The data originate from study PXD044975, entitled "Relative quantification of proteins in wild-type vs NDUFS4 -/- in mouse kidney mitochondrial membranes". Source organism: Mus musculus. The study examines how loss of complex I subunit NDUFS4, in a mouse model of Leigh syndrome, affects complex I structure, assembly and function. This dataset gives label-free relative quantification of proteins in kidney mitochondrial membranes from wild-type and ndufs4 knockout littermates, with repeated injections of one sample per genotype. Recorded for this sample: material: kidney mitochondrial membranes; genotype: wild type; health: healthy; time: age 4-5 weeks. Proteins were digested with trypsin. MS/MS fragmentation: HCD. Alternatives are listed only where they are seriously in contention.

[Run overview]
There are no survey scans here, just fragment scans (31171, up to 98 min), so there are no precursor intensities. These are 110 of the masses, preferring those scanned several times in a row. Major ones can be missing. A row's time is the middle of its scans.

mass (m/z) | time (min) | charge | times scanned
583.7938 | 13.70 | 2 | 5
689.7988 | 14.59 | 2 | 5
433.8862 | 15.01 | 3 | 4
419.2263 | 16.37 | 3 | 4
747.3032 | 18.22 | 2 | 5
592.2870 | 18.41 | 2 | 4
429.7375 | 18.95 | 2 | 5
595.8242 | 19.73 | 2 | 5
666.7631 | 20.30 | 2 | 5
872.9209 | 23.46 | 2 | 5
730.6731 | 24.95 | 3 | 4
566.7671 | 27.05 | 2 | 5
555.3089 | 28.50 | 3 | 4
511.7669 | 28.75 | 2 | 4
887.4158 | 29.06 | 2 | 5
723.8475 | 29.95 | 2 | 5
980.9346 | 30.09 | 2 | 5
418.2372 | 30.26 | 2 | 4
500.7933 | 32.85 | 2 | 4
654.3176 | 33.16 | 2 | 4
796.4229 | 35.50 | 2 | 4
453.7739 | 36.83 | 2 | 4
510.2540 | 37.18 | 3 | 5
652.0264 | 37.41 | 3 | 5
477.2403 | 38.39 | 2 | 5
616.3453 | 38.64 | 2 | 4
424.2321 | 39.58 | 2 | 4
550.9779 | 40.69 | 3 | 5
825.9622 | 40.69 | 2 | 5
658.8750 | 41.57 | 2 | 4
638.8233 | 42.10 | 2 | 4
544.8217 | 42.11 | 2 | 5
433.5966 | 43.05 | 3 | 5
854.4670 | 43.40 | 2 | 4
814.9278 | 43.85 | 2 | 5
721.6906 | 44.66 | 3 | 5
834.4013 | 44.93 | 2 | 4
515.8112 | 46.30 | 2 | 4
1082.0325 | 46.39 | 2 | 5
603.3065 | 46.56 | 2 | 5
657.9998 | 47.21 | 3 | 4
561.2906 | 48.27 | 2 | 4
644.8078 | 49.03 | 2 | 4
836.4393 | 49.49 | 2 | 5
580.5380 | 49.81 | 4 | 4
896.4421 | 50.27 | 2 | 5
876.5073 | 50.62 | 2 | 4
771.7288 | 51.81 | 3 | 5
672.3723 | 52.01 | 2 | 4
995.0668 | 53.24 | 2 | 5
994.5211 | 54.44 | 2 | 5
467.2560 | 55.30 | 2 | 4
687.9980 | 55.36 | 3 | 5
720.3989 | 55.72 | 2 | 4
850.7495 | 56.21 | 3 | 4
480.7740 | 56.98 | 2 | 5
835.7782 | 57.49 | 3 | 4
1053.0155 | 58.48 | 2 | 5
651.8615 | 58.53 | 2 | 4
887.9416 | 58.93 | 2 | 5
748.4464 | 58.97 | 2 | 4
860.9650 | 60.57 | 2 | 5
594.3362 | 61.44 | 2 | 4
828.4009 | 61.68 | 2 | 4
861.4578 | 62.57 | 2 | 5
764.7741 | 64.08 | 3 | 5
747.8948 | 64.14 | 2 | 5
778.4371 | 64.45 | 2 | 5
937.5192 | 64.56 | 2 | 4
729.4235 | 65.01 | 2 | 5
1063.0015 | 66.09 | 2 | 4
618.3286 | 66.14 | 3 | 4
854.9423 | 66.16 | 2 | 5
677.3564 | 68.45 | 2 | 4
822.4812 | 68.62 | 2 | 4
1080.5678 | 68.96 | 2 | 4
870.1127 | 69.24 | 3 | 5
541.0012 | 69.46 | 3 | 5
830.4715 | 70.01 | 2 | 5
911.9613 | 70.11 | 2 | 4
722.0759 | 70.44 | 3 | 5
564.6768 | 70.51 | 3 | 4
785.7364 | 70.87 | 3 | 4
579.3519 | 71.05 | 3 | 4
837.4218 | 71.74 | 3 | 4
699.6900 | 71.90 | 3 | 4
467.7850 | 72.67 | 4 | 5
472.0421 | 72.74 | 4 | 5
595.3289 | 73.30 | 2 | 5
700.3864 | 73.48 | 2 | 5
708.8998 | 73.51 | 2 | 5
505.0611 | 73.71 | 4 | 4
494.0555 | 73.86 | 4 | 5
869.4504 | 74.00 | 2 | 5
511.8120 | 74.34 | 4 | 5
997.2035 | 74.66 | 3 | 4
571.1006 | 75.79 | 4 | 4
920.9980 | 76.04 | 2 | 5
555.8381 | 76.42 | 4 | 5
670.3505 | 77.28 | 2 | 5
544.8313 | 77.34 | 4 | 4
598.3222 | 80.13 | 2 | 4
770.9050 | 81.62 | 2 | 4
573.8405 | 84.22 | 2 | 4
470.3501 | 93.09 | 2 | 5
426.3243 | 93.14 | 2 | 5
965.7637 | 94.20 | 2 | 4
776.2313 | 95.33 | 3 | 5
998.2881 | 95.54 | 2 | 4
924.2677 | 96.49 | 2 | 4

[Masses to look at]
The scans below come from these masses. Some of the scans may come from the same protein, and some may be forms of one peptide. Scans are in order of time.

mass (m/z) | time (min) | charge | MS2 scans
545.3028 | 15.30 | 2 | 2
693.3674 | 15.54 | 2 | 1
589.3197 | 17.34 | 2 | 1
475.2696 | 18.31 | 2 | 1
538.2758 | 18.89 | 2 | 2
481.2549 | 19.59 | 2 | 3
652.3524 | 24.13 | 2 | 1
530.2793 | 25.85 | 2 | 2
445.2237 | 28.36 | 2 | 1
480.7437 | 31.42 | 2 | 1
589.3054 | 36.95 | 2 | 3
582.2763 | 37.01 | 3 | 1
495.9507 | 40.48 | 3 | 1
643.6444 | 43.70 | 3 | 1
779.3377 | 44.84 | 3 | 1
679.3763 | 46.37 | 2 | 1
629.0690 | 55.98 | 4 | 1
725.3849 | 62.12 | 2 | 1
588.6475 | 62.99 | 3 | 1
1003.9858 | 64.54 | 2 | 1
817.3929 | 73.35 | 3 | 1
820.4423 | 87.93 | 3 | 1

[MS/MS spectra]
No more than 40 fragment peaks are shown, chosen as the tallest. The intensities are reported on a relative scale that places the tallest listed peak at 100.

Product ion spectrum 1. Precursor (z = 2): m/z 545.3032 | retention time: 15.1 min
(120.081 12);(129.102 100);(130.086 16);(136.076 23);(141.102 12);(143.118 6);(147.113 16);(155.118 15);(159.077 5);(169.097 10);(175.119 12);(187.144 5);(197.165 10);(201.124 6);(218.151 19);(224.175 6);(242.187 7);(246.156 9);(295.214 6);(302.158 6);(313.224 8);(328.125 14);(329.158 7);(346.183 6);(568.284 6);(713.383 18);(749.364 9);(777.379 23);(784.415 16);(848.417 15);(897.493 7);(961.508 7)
Peak assignments:
147.113: y1 +K
218.151: y2 +A
777.379: y7
848.417: y8 +A
961.508: y9 +L
242.187: b2 +KL
313.224: b3 +A
129.102: y1-18
130.086: y1-17
201.124: y2-17
713.383: y7-64
224.175: b2-18
295.214: b3-18
What it could be:
1. KLAPSLM[+15.9949]DAK (prob. 0.99)
From: Glycine N-acyltransferase-like protein Keg1 (Keg1, Q9DCY0)

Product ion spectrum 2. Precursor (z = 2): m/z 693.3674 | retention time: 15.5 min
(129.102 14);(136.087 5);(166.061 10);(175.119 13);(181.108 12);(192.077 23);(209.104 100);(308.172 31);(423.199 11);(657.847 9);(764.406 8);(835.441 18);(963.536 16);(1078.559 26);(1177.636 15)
Peak assignments:
175.119: y1 +R
764.406: y6
835.441: y7 +A
963.536: y8 +K
1078.559: y9 +D
1177.636: y10 +V
657.847: y11^2 +H
209.104: b2 +AH
308.172: b3 +V
423.199: b4 +D
181.108: a2
What it could be:
1. AHVDKANFTVQR (prob. 0.99)
From: Glycine N-acyltransferase-like protein Keg1 (Keg1, Q9DCY0)

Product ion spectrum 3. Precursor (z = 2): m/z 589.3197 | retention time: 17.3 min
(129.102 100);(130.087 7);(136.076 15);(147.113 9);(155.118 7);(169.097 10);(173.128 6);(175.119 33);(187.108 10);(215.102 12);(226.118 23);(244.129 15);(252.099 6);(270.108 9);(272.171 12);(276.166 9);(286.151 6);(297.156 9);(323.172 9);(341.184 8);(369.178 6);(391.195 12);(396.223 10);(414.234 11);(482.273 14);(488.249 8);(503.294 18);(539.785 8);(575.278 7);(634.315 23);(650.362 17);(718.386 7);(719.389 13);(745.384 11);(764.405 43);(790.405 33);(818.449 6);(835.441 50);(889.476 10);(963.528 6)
Compared with scan 2, the neutral mass is about 208.10 Da lighter. Recurring here: that scan's y1, y6, y7 and y8. Shifted by that mass: that scan's b4 to 215.102 (b2 here).
Peak assignments:
175.119: y1 +R
503.294: y4 +TVQ
650.362: y5 +F
764.405: y6 +N
835.441: y7 +A
963.528: y8 +K
482.273: y8^2
539.785: y9^2 +D
215.102: b2 +VD
414.234: b4 +KA
286.151: y2-17
396.223: b4-18
187.108: a2
What it could be:
1. VDKANFTVQR (prob. 0.99)
From: Glycine N-acyltransferase-like protein Keg1 (Keg1, Q9DCY0)

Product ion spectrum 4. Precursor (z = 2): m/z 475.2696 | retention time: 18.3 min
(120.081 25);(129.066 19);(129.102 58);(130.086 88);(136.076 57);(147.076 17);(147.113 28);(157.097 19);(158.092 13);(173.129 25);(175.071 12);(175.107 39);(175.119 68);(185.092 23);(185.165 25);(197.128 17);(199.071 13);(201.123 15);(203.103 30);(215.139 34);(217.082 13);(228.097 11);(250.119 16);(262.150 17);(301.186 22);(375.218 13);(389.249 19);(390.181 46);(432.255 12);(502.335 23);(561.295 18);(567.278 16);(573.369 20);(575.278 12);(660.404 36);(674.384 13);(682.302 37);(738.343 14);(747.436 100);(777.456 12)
Peak assignments:
175.119: y1 +R
389.249: y3 +LT
502.335: y4 +L
573.369: y5 +A
660.404: y6 +S
747.436: y7 +S
203.103: b2 +TT
158.092: y1-17
185.092: b2-18
175.107: a2
What it could be:
1. TTSSALLTR (prob. 0.99)
From: Trifunctional enzyme subunit alpha, mitochondrial (Hadha, Q8BMS1)

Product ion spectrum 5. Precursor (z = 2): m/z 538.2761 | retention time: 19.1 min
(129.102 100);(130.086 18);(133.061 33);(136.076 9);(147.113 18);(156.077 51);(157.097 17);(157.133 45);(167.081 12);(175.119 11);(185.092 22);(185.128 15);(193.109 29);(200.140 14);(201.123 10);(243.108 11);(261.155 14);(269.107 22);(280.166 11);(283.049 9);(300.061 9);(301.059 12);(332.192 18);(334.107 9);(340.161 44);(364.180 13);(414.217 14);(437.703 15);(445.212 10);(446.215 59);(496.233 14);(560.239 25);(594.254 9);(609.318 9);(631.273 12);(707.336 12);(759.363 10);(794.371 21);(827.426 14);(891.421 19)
Peak assignments:
133.061: y1 +N
261.155: y2 +K
332.192: y3 +A
594.254: y5 +M[+15.9949]D
707.336: y6 +L
794.371: y7 +S
891.421: y8 +P
446.215: y8^2
185.128: b2 +LA
827.426: y8-64
414.217: y8-64^2
437.703: y8-17^2
157.133: a2
334.107: internal-M[+15.9949]DA
445.212: internal-PSLM[+15.9949]
560.239: internal-PSLM[+15.9949]D
631.273: internal-PSLM[+15.9949]DA
What it could be:
1. LAPSLM[+15.9949]DAKN (prob. 0.99)
From: Glycine N-acyltransferase-like protein Keg1 (Keg1, Q9DCY0)

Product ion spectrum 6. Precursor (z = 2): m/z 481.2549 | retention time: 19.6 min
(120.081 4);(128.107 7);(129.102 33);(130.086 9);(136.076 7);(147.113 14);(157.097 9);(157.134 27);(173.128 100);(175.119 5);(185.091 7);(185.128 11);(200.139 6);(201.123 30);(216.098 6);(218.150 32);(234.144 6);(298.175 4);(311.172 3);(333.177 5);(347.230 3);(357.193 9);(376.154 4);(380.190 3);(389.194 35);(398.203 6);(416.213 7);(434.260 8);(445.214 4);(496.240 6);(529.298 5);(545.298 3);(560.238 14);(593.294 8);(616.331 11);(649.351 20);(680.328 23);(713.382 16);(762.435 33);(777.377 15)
Relative to scan 5, the neutral mass is about 114.04 Da lighter. The peaks in common include that scan's b2. Shifted by that mass: that scan's y2 to 147.113 (y1 here), y3 to 218.150 (y2 here), y6 to 593.294 (y5 here), y7 to 680.328 (y6 here), y8 to 777.377 (y7 here).
Peak assignments:
147.113: y1 +K
218.150: y2 +A
333.177: y3 +D
593.294: y5 +LM[+15.9949]
680.328: y6 +S
777.377: y7 +P
389.194: y7^2
185.128: b2 +LA
129.102: y1-18
130.086: y1-17
200.139: y2-18
201.123: y2-17
416.213: y4-64
529.298: y5-64
616.331: y6-64
713.382: y7-64
357.193: y7-64^2
380.190: y7-18^2
157.134: a2
298.175: internal-PSL
376.154: internal-LM[+15.9949]D
445.214: internal-PSLM[+15.9949]
560.238: internal-PSLM[+15.9949]D
What it could be:
1. LAPSLM[+15.9949]DAK (prob. 0.99)
From: Glycine N-acyltransferase-like protein Keg1 (Keg1, Q9DCY0)

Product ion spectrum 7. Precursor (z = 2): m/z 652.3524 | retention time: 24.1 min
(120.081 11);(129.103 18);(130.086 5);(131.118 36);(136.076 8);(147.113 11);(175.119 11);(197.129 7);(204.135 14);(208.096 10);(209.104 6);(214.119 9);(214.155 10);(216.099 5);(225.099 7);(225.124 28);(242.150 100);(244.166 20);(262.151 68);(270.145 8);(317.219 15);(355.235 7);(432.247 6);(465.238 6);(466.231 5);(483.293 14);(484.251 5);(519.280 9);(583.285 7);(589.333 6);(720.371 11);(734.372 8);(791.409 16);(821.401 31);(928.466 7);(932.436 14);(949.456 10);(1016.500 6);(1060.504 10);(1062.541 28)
Peak assignments:
147.113: y1 +K
204.135: y2 +G
317.219: y3 +L
432.247: y4 +D
519.280: y5 +S
734.372: y7 +SQ
821.401: y8 +S
949.456: y9 +Q
1062.541: y10 +I
242.150: b2 +LQ
355.235: b3 +I
483.293: b4 +Q
129.103: y1-18
130.086: y1-17
932.436: y9-17
466.231: y9-18^2
225.124: b2-17
214.155: a2
216.099: internal-QS
What it could be:
1. LQIQSSQSDLGK (prob. 0.90)
From: Glycine N-acyltransferase-like protein Keg1 (Keg1, Q9DCY0)

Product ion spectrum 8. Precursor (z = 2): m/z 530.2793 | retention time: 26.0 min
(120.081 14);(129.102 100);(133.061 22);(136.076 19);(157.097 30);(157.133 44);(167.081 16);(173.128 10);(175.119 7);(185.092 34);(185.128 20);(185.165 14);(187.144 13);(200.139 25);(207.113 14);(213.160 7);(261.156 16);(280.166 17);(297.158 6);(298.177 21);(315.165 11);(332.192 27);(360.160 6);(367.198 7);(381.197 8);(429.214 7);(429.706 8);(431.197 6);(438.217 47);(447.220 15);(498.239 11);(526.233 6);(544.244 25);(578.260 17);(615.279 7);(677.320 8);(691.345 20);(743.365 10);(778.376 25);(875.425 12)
Compared with scan 5, the neutral mass is about 15.99 Da lighter. The peaks in common include scan 5's b2, y1, y2 and y3. Shifted by that mass, divided by the ion's charge: that scan's y5 to 578.260, y6 to 691.345, y7 to 778.376, y8 to 875.425, y8^2 to 438.217.
Peak assignments:
133.061: y1 +N
261.156: y2 +K
332.192: y3 +A
447.220: y4 +D
578.260: y5 +M
691.345: y6 +L
778.376: y7 +S
875.425: y8 +P
438.217: y8^2
185.128: b2 +LA
315.165: y3-17
429.706: y8-17^2
157.133: a2
280.166: internal-PSL-18
298.177: internal-PSL
360.160: internal-LMD
429.214: internal-PSLM
431.197: internal-LMDA
544.244: internal-PSLMD
615.279: internal-PSLMDA
What it could be:
1. LAPSLMDAKN (prob. 0.99)
From: Glycine N-acyltransferase-like protein Keg1 (Keg1, Q9DCY0)

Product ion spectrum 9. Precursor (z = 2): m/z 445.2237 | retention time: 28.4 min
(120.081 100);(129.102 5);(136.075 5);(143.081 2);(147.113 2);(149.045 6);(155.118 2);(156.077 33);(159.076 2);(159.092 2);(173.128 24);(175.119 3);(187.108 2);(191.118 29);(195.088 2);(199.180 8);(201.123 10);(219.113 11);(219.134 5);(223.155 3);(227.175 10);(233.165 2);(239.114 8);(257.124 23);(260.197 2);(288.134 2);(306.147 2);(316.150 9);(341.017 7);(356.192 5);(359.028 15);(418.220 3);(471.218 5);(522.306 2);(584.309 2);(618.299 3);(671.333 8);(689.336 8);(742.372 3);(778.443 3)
Peak assignments:
156.077: y1 +H
257.124: y2 +T
356.192: y3 +V
471.218: y4 +D
584.309: y5 +L
671.333: y6 +S
742.372: y7 +A
219.113: b2 +FA
306.147: b3 +S
239.114: y2-18
288.134: b3-18
191.118: a2
159.076: internal-AS
173.128: internal-SL-28
201.123: internal-SL
316.150: internal-SLD
120.081: immonium F
What it could be:
1. FASLDVTH (prob. 0.99)
From: Glycine N-acyltransferase-like protein Keg1 (Keg1, Q9DCY0)

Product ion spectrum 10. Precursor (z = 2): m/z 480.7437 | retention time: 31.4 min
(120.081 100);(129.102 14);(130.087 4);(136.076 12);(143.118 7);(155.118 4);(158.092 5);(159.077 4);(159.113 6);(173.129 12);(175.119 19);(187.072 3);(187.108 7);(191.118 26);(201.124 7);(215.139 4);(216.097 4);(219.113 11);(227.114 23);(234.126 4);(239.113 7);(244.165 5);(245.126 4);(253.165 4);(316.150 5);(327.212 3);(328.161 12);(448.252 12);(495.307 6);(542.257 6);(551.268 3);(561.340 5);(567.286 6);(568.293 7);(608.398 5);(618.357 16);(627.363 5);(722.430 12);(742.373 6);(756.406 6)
Compared with scan 9, this peptide measures about 71.04 Da heavier. The peaks in common include scan 9's b2. Moved by the same mass: that scan's y1 to 227.114 (y2 here), y2 to 328.161 (y3 here), y4 to 542.257 (y5 here), y6 to 742.373 (y7 here).
Peak assignments:
227.114: y2 +HA
328.161: y3 +T
542.257: y5 +DV
742.373: y7 +SL
219.113: b2 +FA
191.118: a2
159.077: internal-AS
173.129: internal-SL-28
201.124: internal-SL
239.113: internal-TH
316.150: internal-SLD
120.081: immonium F
What it could be:
1. FASLDVTHA (prob. 0.98)
From: Glycine N-acyltransferase-like protein Keg1 (Keg1, Q9DCY0)

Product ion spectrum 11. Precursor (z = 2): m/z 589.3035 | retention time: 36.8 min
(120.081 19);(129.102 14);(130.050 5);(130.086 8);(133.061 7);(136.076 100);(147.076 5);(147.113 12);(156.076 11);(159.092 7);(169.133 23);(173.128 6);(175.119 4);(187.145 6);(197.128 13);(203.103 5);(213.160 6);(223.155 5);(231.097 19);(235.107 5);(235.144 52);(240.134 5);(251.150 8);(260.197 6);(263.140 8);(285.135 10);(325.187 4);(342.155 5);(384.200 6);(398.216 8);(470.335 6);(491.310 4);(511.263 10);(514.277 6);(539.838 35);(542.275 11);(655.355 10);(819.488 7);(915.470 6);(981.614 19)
Peak assignments:
147.076: y1 +Q
511.263: y4 +HIN
915.470: y8
263.140: b2 +VY
130.050: y1-17
235.144: a2
223.155: internal-HI-28
251.150: internal-HI
285.135: internal-FH
384.200: internal-VFH
398.216: internal-FHI
120.081: immonium F
136.076: immonium Y
What it could be:
1. VYGTVFHINQ (prob. 0.30)
From: Glycine N-acyltransferase-like protein Keg1 (Keg1, Q9DCY0), if the peptide is right

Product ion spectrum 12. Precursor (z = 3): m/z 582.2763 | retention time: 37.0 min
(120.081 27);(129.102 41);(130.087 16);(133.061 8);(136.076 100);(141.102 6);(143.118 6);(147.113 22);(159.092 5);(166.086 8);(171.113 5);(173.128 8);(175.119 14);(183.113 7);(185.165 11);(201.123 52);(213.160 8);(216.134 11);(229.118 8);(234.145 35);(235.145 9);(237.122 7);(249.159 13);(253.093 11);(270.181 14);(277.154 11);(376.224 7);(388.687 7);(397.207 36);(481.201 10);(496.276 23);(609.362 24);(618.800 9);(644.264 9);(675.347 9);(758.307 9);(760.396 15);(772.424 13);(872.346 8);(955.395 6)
Peak assignments:
147.113: y1 +K
234.145: y2 +S
397.207: y3 +Y
496.276: y4 +V
609.362: y5 +L
772.424: y6 +Y
229.118: b2 +DL
481.201: b4 +DH
644.264: b5 +Y
758.307: b6 +N
872.346: b7 +N
129.102: y1-18
130.087: y1-17
216.134: y2-18
955.395: b8-18
201.123: a2
185.165: internal-LV-28
213.160: internal-LV
249.159: internal-YL-28
253.093: internal-DH
277.154: internal-YL
376.224: internal-YLV
136.076: immonium Y
What it could be:
1. DLDHYNNTYLVYSK (prob. 0.99)
From: Glycine N-acyltransferase-like protein Keg1 (Keg1, Q9DCY0)

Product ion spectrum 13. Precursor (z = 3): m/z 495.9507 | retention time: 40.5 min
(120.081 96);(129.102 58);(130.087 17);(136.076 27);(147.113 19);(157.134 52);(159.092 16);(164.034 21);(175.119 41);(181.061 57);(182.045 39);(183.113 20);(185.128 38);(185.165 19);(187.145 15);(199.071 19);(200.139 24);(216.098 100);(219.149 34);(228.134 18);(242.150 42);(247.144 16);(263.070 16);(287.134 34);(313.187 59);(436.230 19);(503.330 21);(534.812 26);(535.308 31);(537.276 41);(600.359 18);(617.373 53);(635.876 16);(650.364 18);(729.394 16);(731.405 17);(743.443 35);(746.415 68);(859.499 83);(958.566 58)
Peak assignments:
147.113: y1 +K
503.330: y4 +SLR
617.373: y5 +N
746.415: y6 +E
859.499: y7 +L
958.566: y8 +V
600.359: y10^2 +LQ
635.876: y11^2 +A
216.098: b2 +SQ
287.134: b3 +A
129.102: y1-18
130.087: y1-17
200.139: y3-17^2
729.394: y6-17
534.812: y9-18^2
535.308: y9-17^2
199.071: b2-17
157.134: internal-AL-28
185.128: internal-AL
228.134: internal-QV
242.150: internal-LQ
313.187: internal-QAL
What it could be:
1. SQALQVLENSLRK (prob. 0.99)
From: Glycine N-acyltransferase-like protein Keg1 (Keg1, Q9DCY0)

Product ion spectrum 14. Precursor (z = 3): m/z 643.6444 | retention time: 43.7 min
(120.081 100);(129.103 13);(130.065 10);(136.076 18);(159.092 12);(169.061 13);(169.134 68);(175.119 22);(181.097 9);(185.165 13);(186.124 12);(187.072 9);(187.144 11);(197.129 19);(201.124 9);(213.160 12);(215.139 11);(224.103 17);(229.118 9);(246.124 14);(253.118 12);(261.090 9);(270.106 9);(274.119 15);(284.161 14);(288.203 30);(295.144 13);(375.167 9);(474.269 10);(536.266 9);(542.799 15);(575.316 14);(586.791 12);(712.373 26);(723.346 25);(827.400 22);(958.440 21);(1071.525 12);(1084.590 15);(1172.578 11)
Peak assignments:
175.119: y1 +R
288.203: y2 +L
474.269: y4 +GE
575.316: y5 +T
712.373: y6 +H
827.400: y7 +D
958.440: y8 +M
1071.525: y9 +L
536.266: y9^2
1172.578: y10 +T
586.791: y10^2
723.346: y12^2 +SW
187.072: b2 +EG
169.061: b2-18
270.106: b3-18
284.161: internal-PVS
375.167: internal-SWT
159.092: immonium W
What it could be:
1. EGTPVSWTLMDHTGELR (prob. 0.99)
From: Glycine N-acyltransferase-like protein Keg1 (Keg1, Q9DCY0)

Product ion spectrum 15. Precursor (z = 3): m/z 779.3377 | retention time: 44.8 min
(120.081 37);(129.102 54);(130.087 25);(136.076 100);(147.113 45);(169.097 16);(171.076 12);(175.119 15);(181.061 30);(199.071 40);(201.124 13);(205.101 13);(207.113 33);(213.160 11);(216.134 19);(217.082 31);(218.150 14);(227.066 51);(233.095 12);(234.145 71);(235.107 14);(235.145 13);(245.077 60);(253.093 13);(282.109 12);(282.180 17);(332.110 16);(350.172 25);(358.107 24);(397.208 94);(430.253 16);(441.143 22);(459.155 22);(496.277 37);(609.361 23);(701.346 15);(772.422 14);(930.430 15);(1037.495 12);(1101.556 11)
Against scan 12, the neutral mass is about 591.18 Da heavier. Shared peaks include that scan's y1, y2, y3, y4, y5 and y6.
Peak assignments:
147.113: y1 +K
234.145: y2 +S
397.208: y3 +Y
496.277: y4 +V
609.361: y5 +L
772.422: y6 +Y
1101.556: y9 +NNT
701.346: y11^2 +HY
930.430: y15^2
245.077: b2 +ED
129.102: y1-18
130.087: y1-17
216.134: y2-18
227.066: b2-18
358.107: b3-18
459.155: b4-18
217.082: a2
205.101: internal-MT-28
213.160: internal-LV
233.095: internal-MT
253.093: internal-DH
332.110: internal-TDD
350.172: internal-VYS
136.076: immonium Y
What it could be:
1. EDMTDDLDHYNNTYLVYSK (prob. 0.99)
From: Glycine N-acyltransferase-like protein Keg1 (Keg1, Q9DCY0)

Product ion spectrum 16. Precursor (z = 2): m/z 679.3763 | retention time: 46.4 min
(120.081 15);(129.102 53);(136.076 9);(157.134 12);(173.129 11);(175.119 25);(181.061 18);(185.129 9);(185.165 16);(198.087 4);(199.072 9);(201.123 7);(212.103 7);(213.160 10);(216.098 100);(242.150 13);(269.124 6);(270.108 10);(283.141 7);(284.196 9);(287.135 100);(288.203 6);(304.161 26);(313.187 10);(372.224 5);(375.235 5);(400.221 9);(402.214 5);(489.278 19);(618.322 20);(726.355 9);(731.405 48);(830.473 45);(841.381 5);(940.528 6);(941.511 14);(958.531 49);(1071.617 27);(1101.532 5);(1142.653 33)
Compared with scan 13, this peptide measures about 128.09 Da lighter. The peaks in common include scan 13's b2 and b3. Shifted by that mass: that scan's y4 to 375.235 (y3 here), y5 to 489.278 (y4 here), y6 to 618.322 (y5 here), y7 to 731.405 (y6 here), y8 to 830.473 (y7 here).
Peak assignments:
175.119: y1 +R
288.203: y2 +L
375.235: y3 +S
489.278: y4 +N
618.322: y5 +E
731.405: y6 +L
830.473: y7 +V
958.531: y8 +Q
1071.617: y9 +L
1142.653: y10 +A
216.098: b2 +SQ
287.135: b3 +A
400.221: b4 +L
940.528: y8-18
941.511: y8-17
198.087: b2-18
199.072: b2-17
269.124: b3-18
270.108: b3-17
372.224: a4
157.134: internal-AL-28
173.129: internal-SL-28
185.129: internal-AL
185.165: internal-VL-28
201.123: internal-SL
213.160: internal-VL
242.150: internal-LQ
313.187: internal-QAL
What it could be:
1. SQALQVLENSLR (prob. 0.99)
From: Glycine N-acyltransferase-like protein Keg1 (Keg1, Q9DCY0)

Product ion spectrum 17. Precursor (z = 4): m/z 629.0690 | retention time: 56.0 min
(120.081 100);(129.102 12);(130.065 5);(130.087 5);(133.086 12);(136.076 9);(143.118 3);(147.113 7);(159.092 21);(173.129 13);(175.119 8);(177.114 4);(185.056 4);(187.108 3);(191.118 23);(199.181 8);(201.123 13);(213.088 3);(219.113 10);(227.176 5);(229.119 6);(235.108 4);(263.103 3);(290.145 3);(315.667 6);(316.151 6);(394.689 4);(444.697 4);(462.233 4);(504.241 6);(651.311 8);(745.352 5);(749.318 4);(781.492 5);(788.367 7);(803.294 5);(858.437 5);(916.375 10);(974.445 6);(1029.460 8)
Peak assignments:
147.113: y1 +K
504.241: y5
651.311: y6 +F
788.367: y7 +H
394.689: y7^2
974.445: y8 +W
219.113: b2 +FA
129.102: y1-18
130.087: y1-17
191.118: a2
173.129: internal-SL-28
201.123: internal-SL
229.119: internal-LD
316.151: internal-SLD
120.081: immonium F
159.092: immonium W
What it could be:
1. FASLDVTHAALVNSLWHFGGNEK (prob. 0.90)
From: Glycine N-acyltransferase-like protein Keg1 (Keg1, Q9DCY0)

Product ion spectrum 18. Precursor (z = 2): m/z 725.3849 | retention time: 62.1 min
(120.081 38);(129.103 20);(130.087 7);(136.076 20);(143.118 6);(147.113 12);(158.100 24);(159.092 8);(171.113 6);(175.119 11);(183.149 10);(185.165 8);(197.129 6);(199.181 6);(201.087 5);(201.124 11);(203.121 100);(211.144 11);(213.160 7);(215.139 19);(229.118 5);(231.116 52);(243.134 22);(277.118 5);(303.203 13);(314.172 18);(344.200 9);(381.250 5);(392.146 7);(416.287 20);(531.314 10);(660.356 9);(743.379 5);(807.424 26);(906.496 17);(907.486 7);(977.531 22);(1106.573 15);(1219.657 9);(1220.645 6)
Peak assignments:
147.113: y1 +K
303.203: y3 +GV
416.287: y4 +L
531.314: y5 +D
660.356: y6 +E
807.424: y7 +F
906.496: y8 +V
977.531: y9 +A
1106.573: y10 +E
1219.657: y11 +I
231.116: b2 +MV
344.200: b3 +I
129.103: y1-18
130.087: y1-17
203.121: a2
143.118: internal-AV-28
171.113: internal-AV
185.165: internal-VI-28
201.087: internal-EA
201.124: internal-DL-28
213.160: internal-VI
215.139: internal-IE-28
229.118: internal-DL
243.134: internal-IE
277.118: internal-FE
314.172: internal-IEA
392.146: internal-FED
120.081: immonium F
What it could be:
1. MVIEAVFEDLGVK (prob. 0.99)
From: Trifunctional enzyme subunit alpha, mitochondrial (Hadha, Q8BMS1)

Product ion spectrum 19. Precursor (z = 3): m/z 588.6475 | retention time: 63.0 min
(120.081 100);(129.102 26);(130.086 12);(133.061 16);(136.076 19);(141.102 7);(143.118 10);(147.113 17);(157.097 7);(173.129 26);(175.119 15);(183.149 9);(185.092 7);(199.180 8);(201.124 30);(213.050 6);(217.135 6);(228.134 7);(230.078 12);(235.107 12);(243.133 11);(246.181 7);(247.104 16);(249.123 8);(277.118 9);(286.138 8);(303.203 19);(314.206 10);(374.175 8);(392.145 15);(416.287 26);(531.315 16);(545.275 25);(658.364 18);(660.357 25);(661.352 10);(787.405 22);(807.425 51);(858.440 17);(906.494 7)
Relative to scan 18, this peptide measures about 314.17 Da heavier. Shared peaks include that scan's y1, y3, y4, y5, y6, y7 and y8. Shifted by that mass: that scan's b2 to 545.275 (b5 here), b3 to 658.364 (b6 here).
Peak assignments:
147.113: y1 +K
246.181: y2 +V
303.203: y3 +G
416.287: y4 +L
531.315: y5 +D
660.357: y6 +E
807.425: y7 +F
906.494: y8 +V
545.275: b5
658.364: b6 +I
787.405: b7 +E
858.440: b8 +A
129.102: y1-18
130.086: y1-17
157.097: internal-GV
243.133: internal-IE
249.123: internal-FE-28
277.118: internal-FE
286.138: internal-DLG
392.145: internal-FED
120.081: immonium F
What it could be:
1. KADMVIEAVFEDLGVK (prob. 0.99)
From: Trifunctional enzyme subunit alpha, mitochondrial (Hadha, Q8BMS1)

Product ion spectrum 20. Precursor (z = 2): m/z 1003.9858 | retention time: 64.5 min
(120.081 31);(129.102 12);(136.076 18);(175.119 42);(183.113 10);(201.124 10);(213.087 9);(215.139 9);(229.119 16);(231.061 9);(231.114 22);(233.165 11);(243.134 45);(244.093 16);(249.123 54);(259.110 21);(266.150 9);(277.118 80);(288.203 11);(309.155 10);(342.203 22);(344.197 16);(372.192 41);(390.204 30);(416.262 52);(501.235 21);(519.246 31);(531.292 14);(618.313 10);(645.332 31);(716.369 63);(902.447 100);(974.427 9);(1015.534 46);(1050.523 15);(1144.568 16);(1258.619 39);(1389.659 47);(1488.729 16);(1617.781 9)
Peak assignments:
175.119: y1 +R
288.203: y2 +I
416.262: y3 +Q
531.292: y4 +D
645.332: y5 +N
716.369: y6 +A
902.447: y7 +W
1015.534: y8 +I
1144.568: y9 +E
1258.619: y10 +N
1389.659: y11 +M
1488.729: y12 +V
1617.781: y13 +E
277.118: b2 +EF
390.204: b3 +I
519.246: b4 +E
618.313: b5 +V
259.110: b2-18
372.192: b3-18
501.235: b4-18
974.427: b8-18
249.123: a2
201.124: internal-EV-28
215.139: internal-IE-28
229.119: internal-EV
243.134: internal-IE
244.093: internal-NE
342.203: internal-IEV
120.081: immonium F
What it could be:
1. EFIEVMNEIWANDQIR (prob. 0.99)
From: Trifunctional enzyme subunit alpha, mitochondrial (Hadha, Q8BMS1)

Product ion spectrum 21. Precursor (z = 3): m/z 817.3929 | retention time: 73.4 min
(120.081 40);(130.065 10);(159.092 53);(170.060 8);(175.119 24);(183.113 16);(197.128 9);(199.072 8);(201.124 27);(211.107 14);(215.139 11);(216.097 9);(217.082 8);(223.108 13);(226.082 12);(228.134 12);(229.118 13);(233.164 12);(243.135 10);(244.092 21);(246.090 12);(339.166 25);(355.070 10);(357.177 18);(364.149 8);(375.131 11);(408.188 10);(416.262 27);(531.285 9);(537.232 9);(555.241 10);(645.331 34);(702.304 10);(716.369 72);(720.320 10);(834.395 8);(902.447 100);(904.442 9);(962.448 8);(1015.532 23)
Relative to scan 20, this peptide measures about 443.20 Da heavier. Shared peaks include that scan's y1, y3, y4, y5, y6, y7 and y8. Moved by the same mass: that scan's b2 to 720.320 (b6 here), b4 to 962.448 (b8 here).
Peak assignments:
175.119: y1 +R
416.262: y3 +QI
531.285: y4 +D
645.331: y5 +N
716.369: y6 +A
902.447: y7 +W
1015.532: y8 +I
229.118: b2 +EV
357.177: b3 +Q
720.320: b6 +SEF
962.448: b8 +IE
211.107: b2-18
339.166: b3-18
555.241: b5-18
702.304: b6-18
201.124: a2
199.072: internal-SE-18
215.139: internal-IE-28
216.097: internal-QS
217.082: internal-SE
226.082: internal-NE-18
228.134: internal-VQ
243.135: internal-IE
244.092: internal-NE
246.090: internal-MN
364.149: internal-SEF
375.131: internal-MNE
120.081: immonium F
159.092: immonium W
What it could be:
1. EVQSEFIEVMNEIWANDQIR (prob. 0.99)
From: Trifunctional enzyme subunit alpha, mitochondrial (Hadha, Q8BMS1)

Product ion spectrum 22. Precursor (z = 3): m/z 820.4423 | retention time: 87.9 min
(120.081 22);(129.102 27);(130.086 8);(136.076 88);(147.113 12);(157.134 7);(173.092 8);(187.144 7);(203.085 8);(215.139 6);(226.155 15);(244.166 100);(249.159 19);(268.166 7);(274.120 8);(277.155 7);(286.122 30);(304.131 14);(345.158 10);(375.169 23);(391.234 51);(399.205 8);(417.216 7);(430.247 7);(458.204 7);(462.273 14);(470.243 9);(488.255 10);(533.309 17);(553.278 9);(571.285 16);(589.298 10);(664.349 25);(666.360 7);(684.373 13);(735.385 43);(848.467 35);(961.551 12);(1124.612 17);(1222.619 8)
Peak assignments:
147.113: y1 +K
244.166: y2 +P
391.234: y3 +F
462.273: y4 +A
533.309: y5 +A
664.349: y6 +M
735.385: y7 +A
848.467: y8 +L
961.551: y9 +L
1124.612: y10 +Y
173.092: b2 +AT
304.131: b3 +M
375.169: b4 +A
488.255: b5 +L
589.298: b6 +T
1222.619: b13
129.102: y1-18
130.086: y1-17
226.155: y2-18
286.122: b3-18
470.243: b5-18
571.285: b6-18
684.373: b7-18
187.144: internal-LT-28
203.085: internal-MA
215.139: internal-LT
249.159: internal-IY-28
274.120: internal-AMA
277.155: internal-IY
345.158: internal-AMAA
417.216: internal-TMAL
120.081: immonium F
136.076: immonium Y
What it could be:
1. ATMALTLGGTAYAIYLLAMAAFPK (prob. 0.99)
From: Cytochrome c oxidase subunit 7A2, mitochondrial (Cox7a2, P48771)

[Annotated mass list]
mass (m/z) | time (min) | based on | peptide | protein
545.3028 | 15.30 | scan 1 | KLAPSLM[+15.9949]DAK | Keg1
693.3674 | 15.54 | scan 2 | AHVDKANFTVQR | Keg1
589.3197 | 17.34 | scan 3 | VDKANFTVQR | Keg1
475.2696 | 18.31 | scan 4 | TTSSALLTR | Hadha
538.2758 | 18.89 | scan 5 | LAPSLM[+15.9949]DAKN | Keg1
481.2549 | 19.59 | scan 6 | LAPSLM[+15.9949]DAK | Keg1
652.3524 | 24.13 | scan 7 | LQIQSSQSDLGK | Keg1
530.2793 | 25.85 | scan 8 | LAPSLMDAKN | Keg1
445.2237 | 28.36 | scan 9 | FASLDVTH | Keg1
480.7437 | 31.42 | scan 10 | FASLDVTHA | Keg1
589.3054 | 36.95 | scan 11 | VYGTVFHINQ (only a guess) | Keg1, if the peptide is right
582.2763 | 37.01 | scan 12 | DLDHYNNTYLVYSK | Keg1
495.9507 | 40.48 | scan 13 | SQALQVLENSLRK | Keg1
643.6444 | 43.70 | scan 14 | EGTPVSWTLMDHTGELR | Keg1
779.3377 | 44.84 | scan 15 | EDMTDDLDHYNNTYLVYSK | Keg1
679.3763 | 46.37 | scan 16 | SQALQVLENSLR | Keg1
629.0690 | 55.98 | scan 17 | FASLDVTHAALVNSLWHFGGNEK | Keg1
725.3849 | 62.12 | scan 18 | MVIEAVFEDLGVK | Hadha
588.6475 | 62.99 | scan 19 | KADMVIEAVFEDLGVK | Hadha
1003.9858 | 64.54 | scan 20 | EFIEVMNEIWANDQIR | Hadha
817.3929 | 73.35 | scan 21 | EVQSEFIEVMNEIWANDQIR | Hadha
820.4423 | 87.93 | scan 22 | ATMALTLGGTAYAIYLLAMAAFPK | Cox7a2

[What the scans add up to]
- Scans 1, 2, 3, 5, 6, 7, 8, 9, 10, 12, 13, 14, 15, 16 and 17: 14 peptides of Glycine N-acyltransferase-like protein Keg1 (Keg1, Q9DCY0). These scans cover residues 7-19, 62-80, 101-112, 141-151, 169-191, 212-228 and 262-273 of its 295 residues. Scan 11 may belong here too.
- Scans 4, 18, 19, 20 and 21: 5 peptides of Trifunctional enzyme subunit alpha, mitochondrial (Hadha, Q8BMS1). These scans cover residues 30-38, 67-86 and 440-455 of its 763 residues.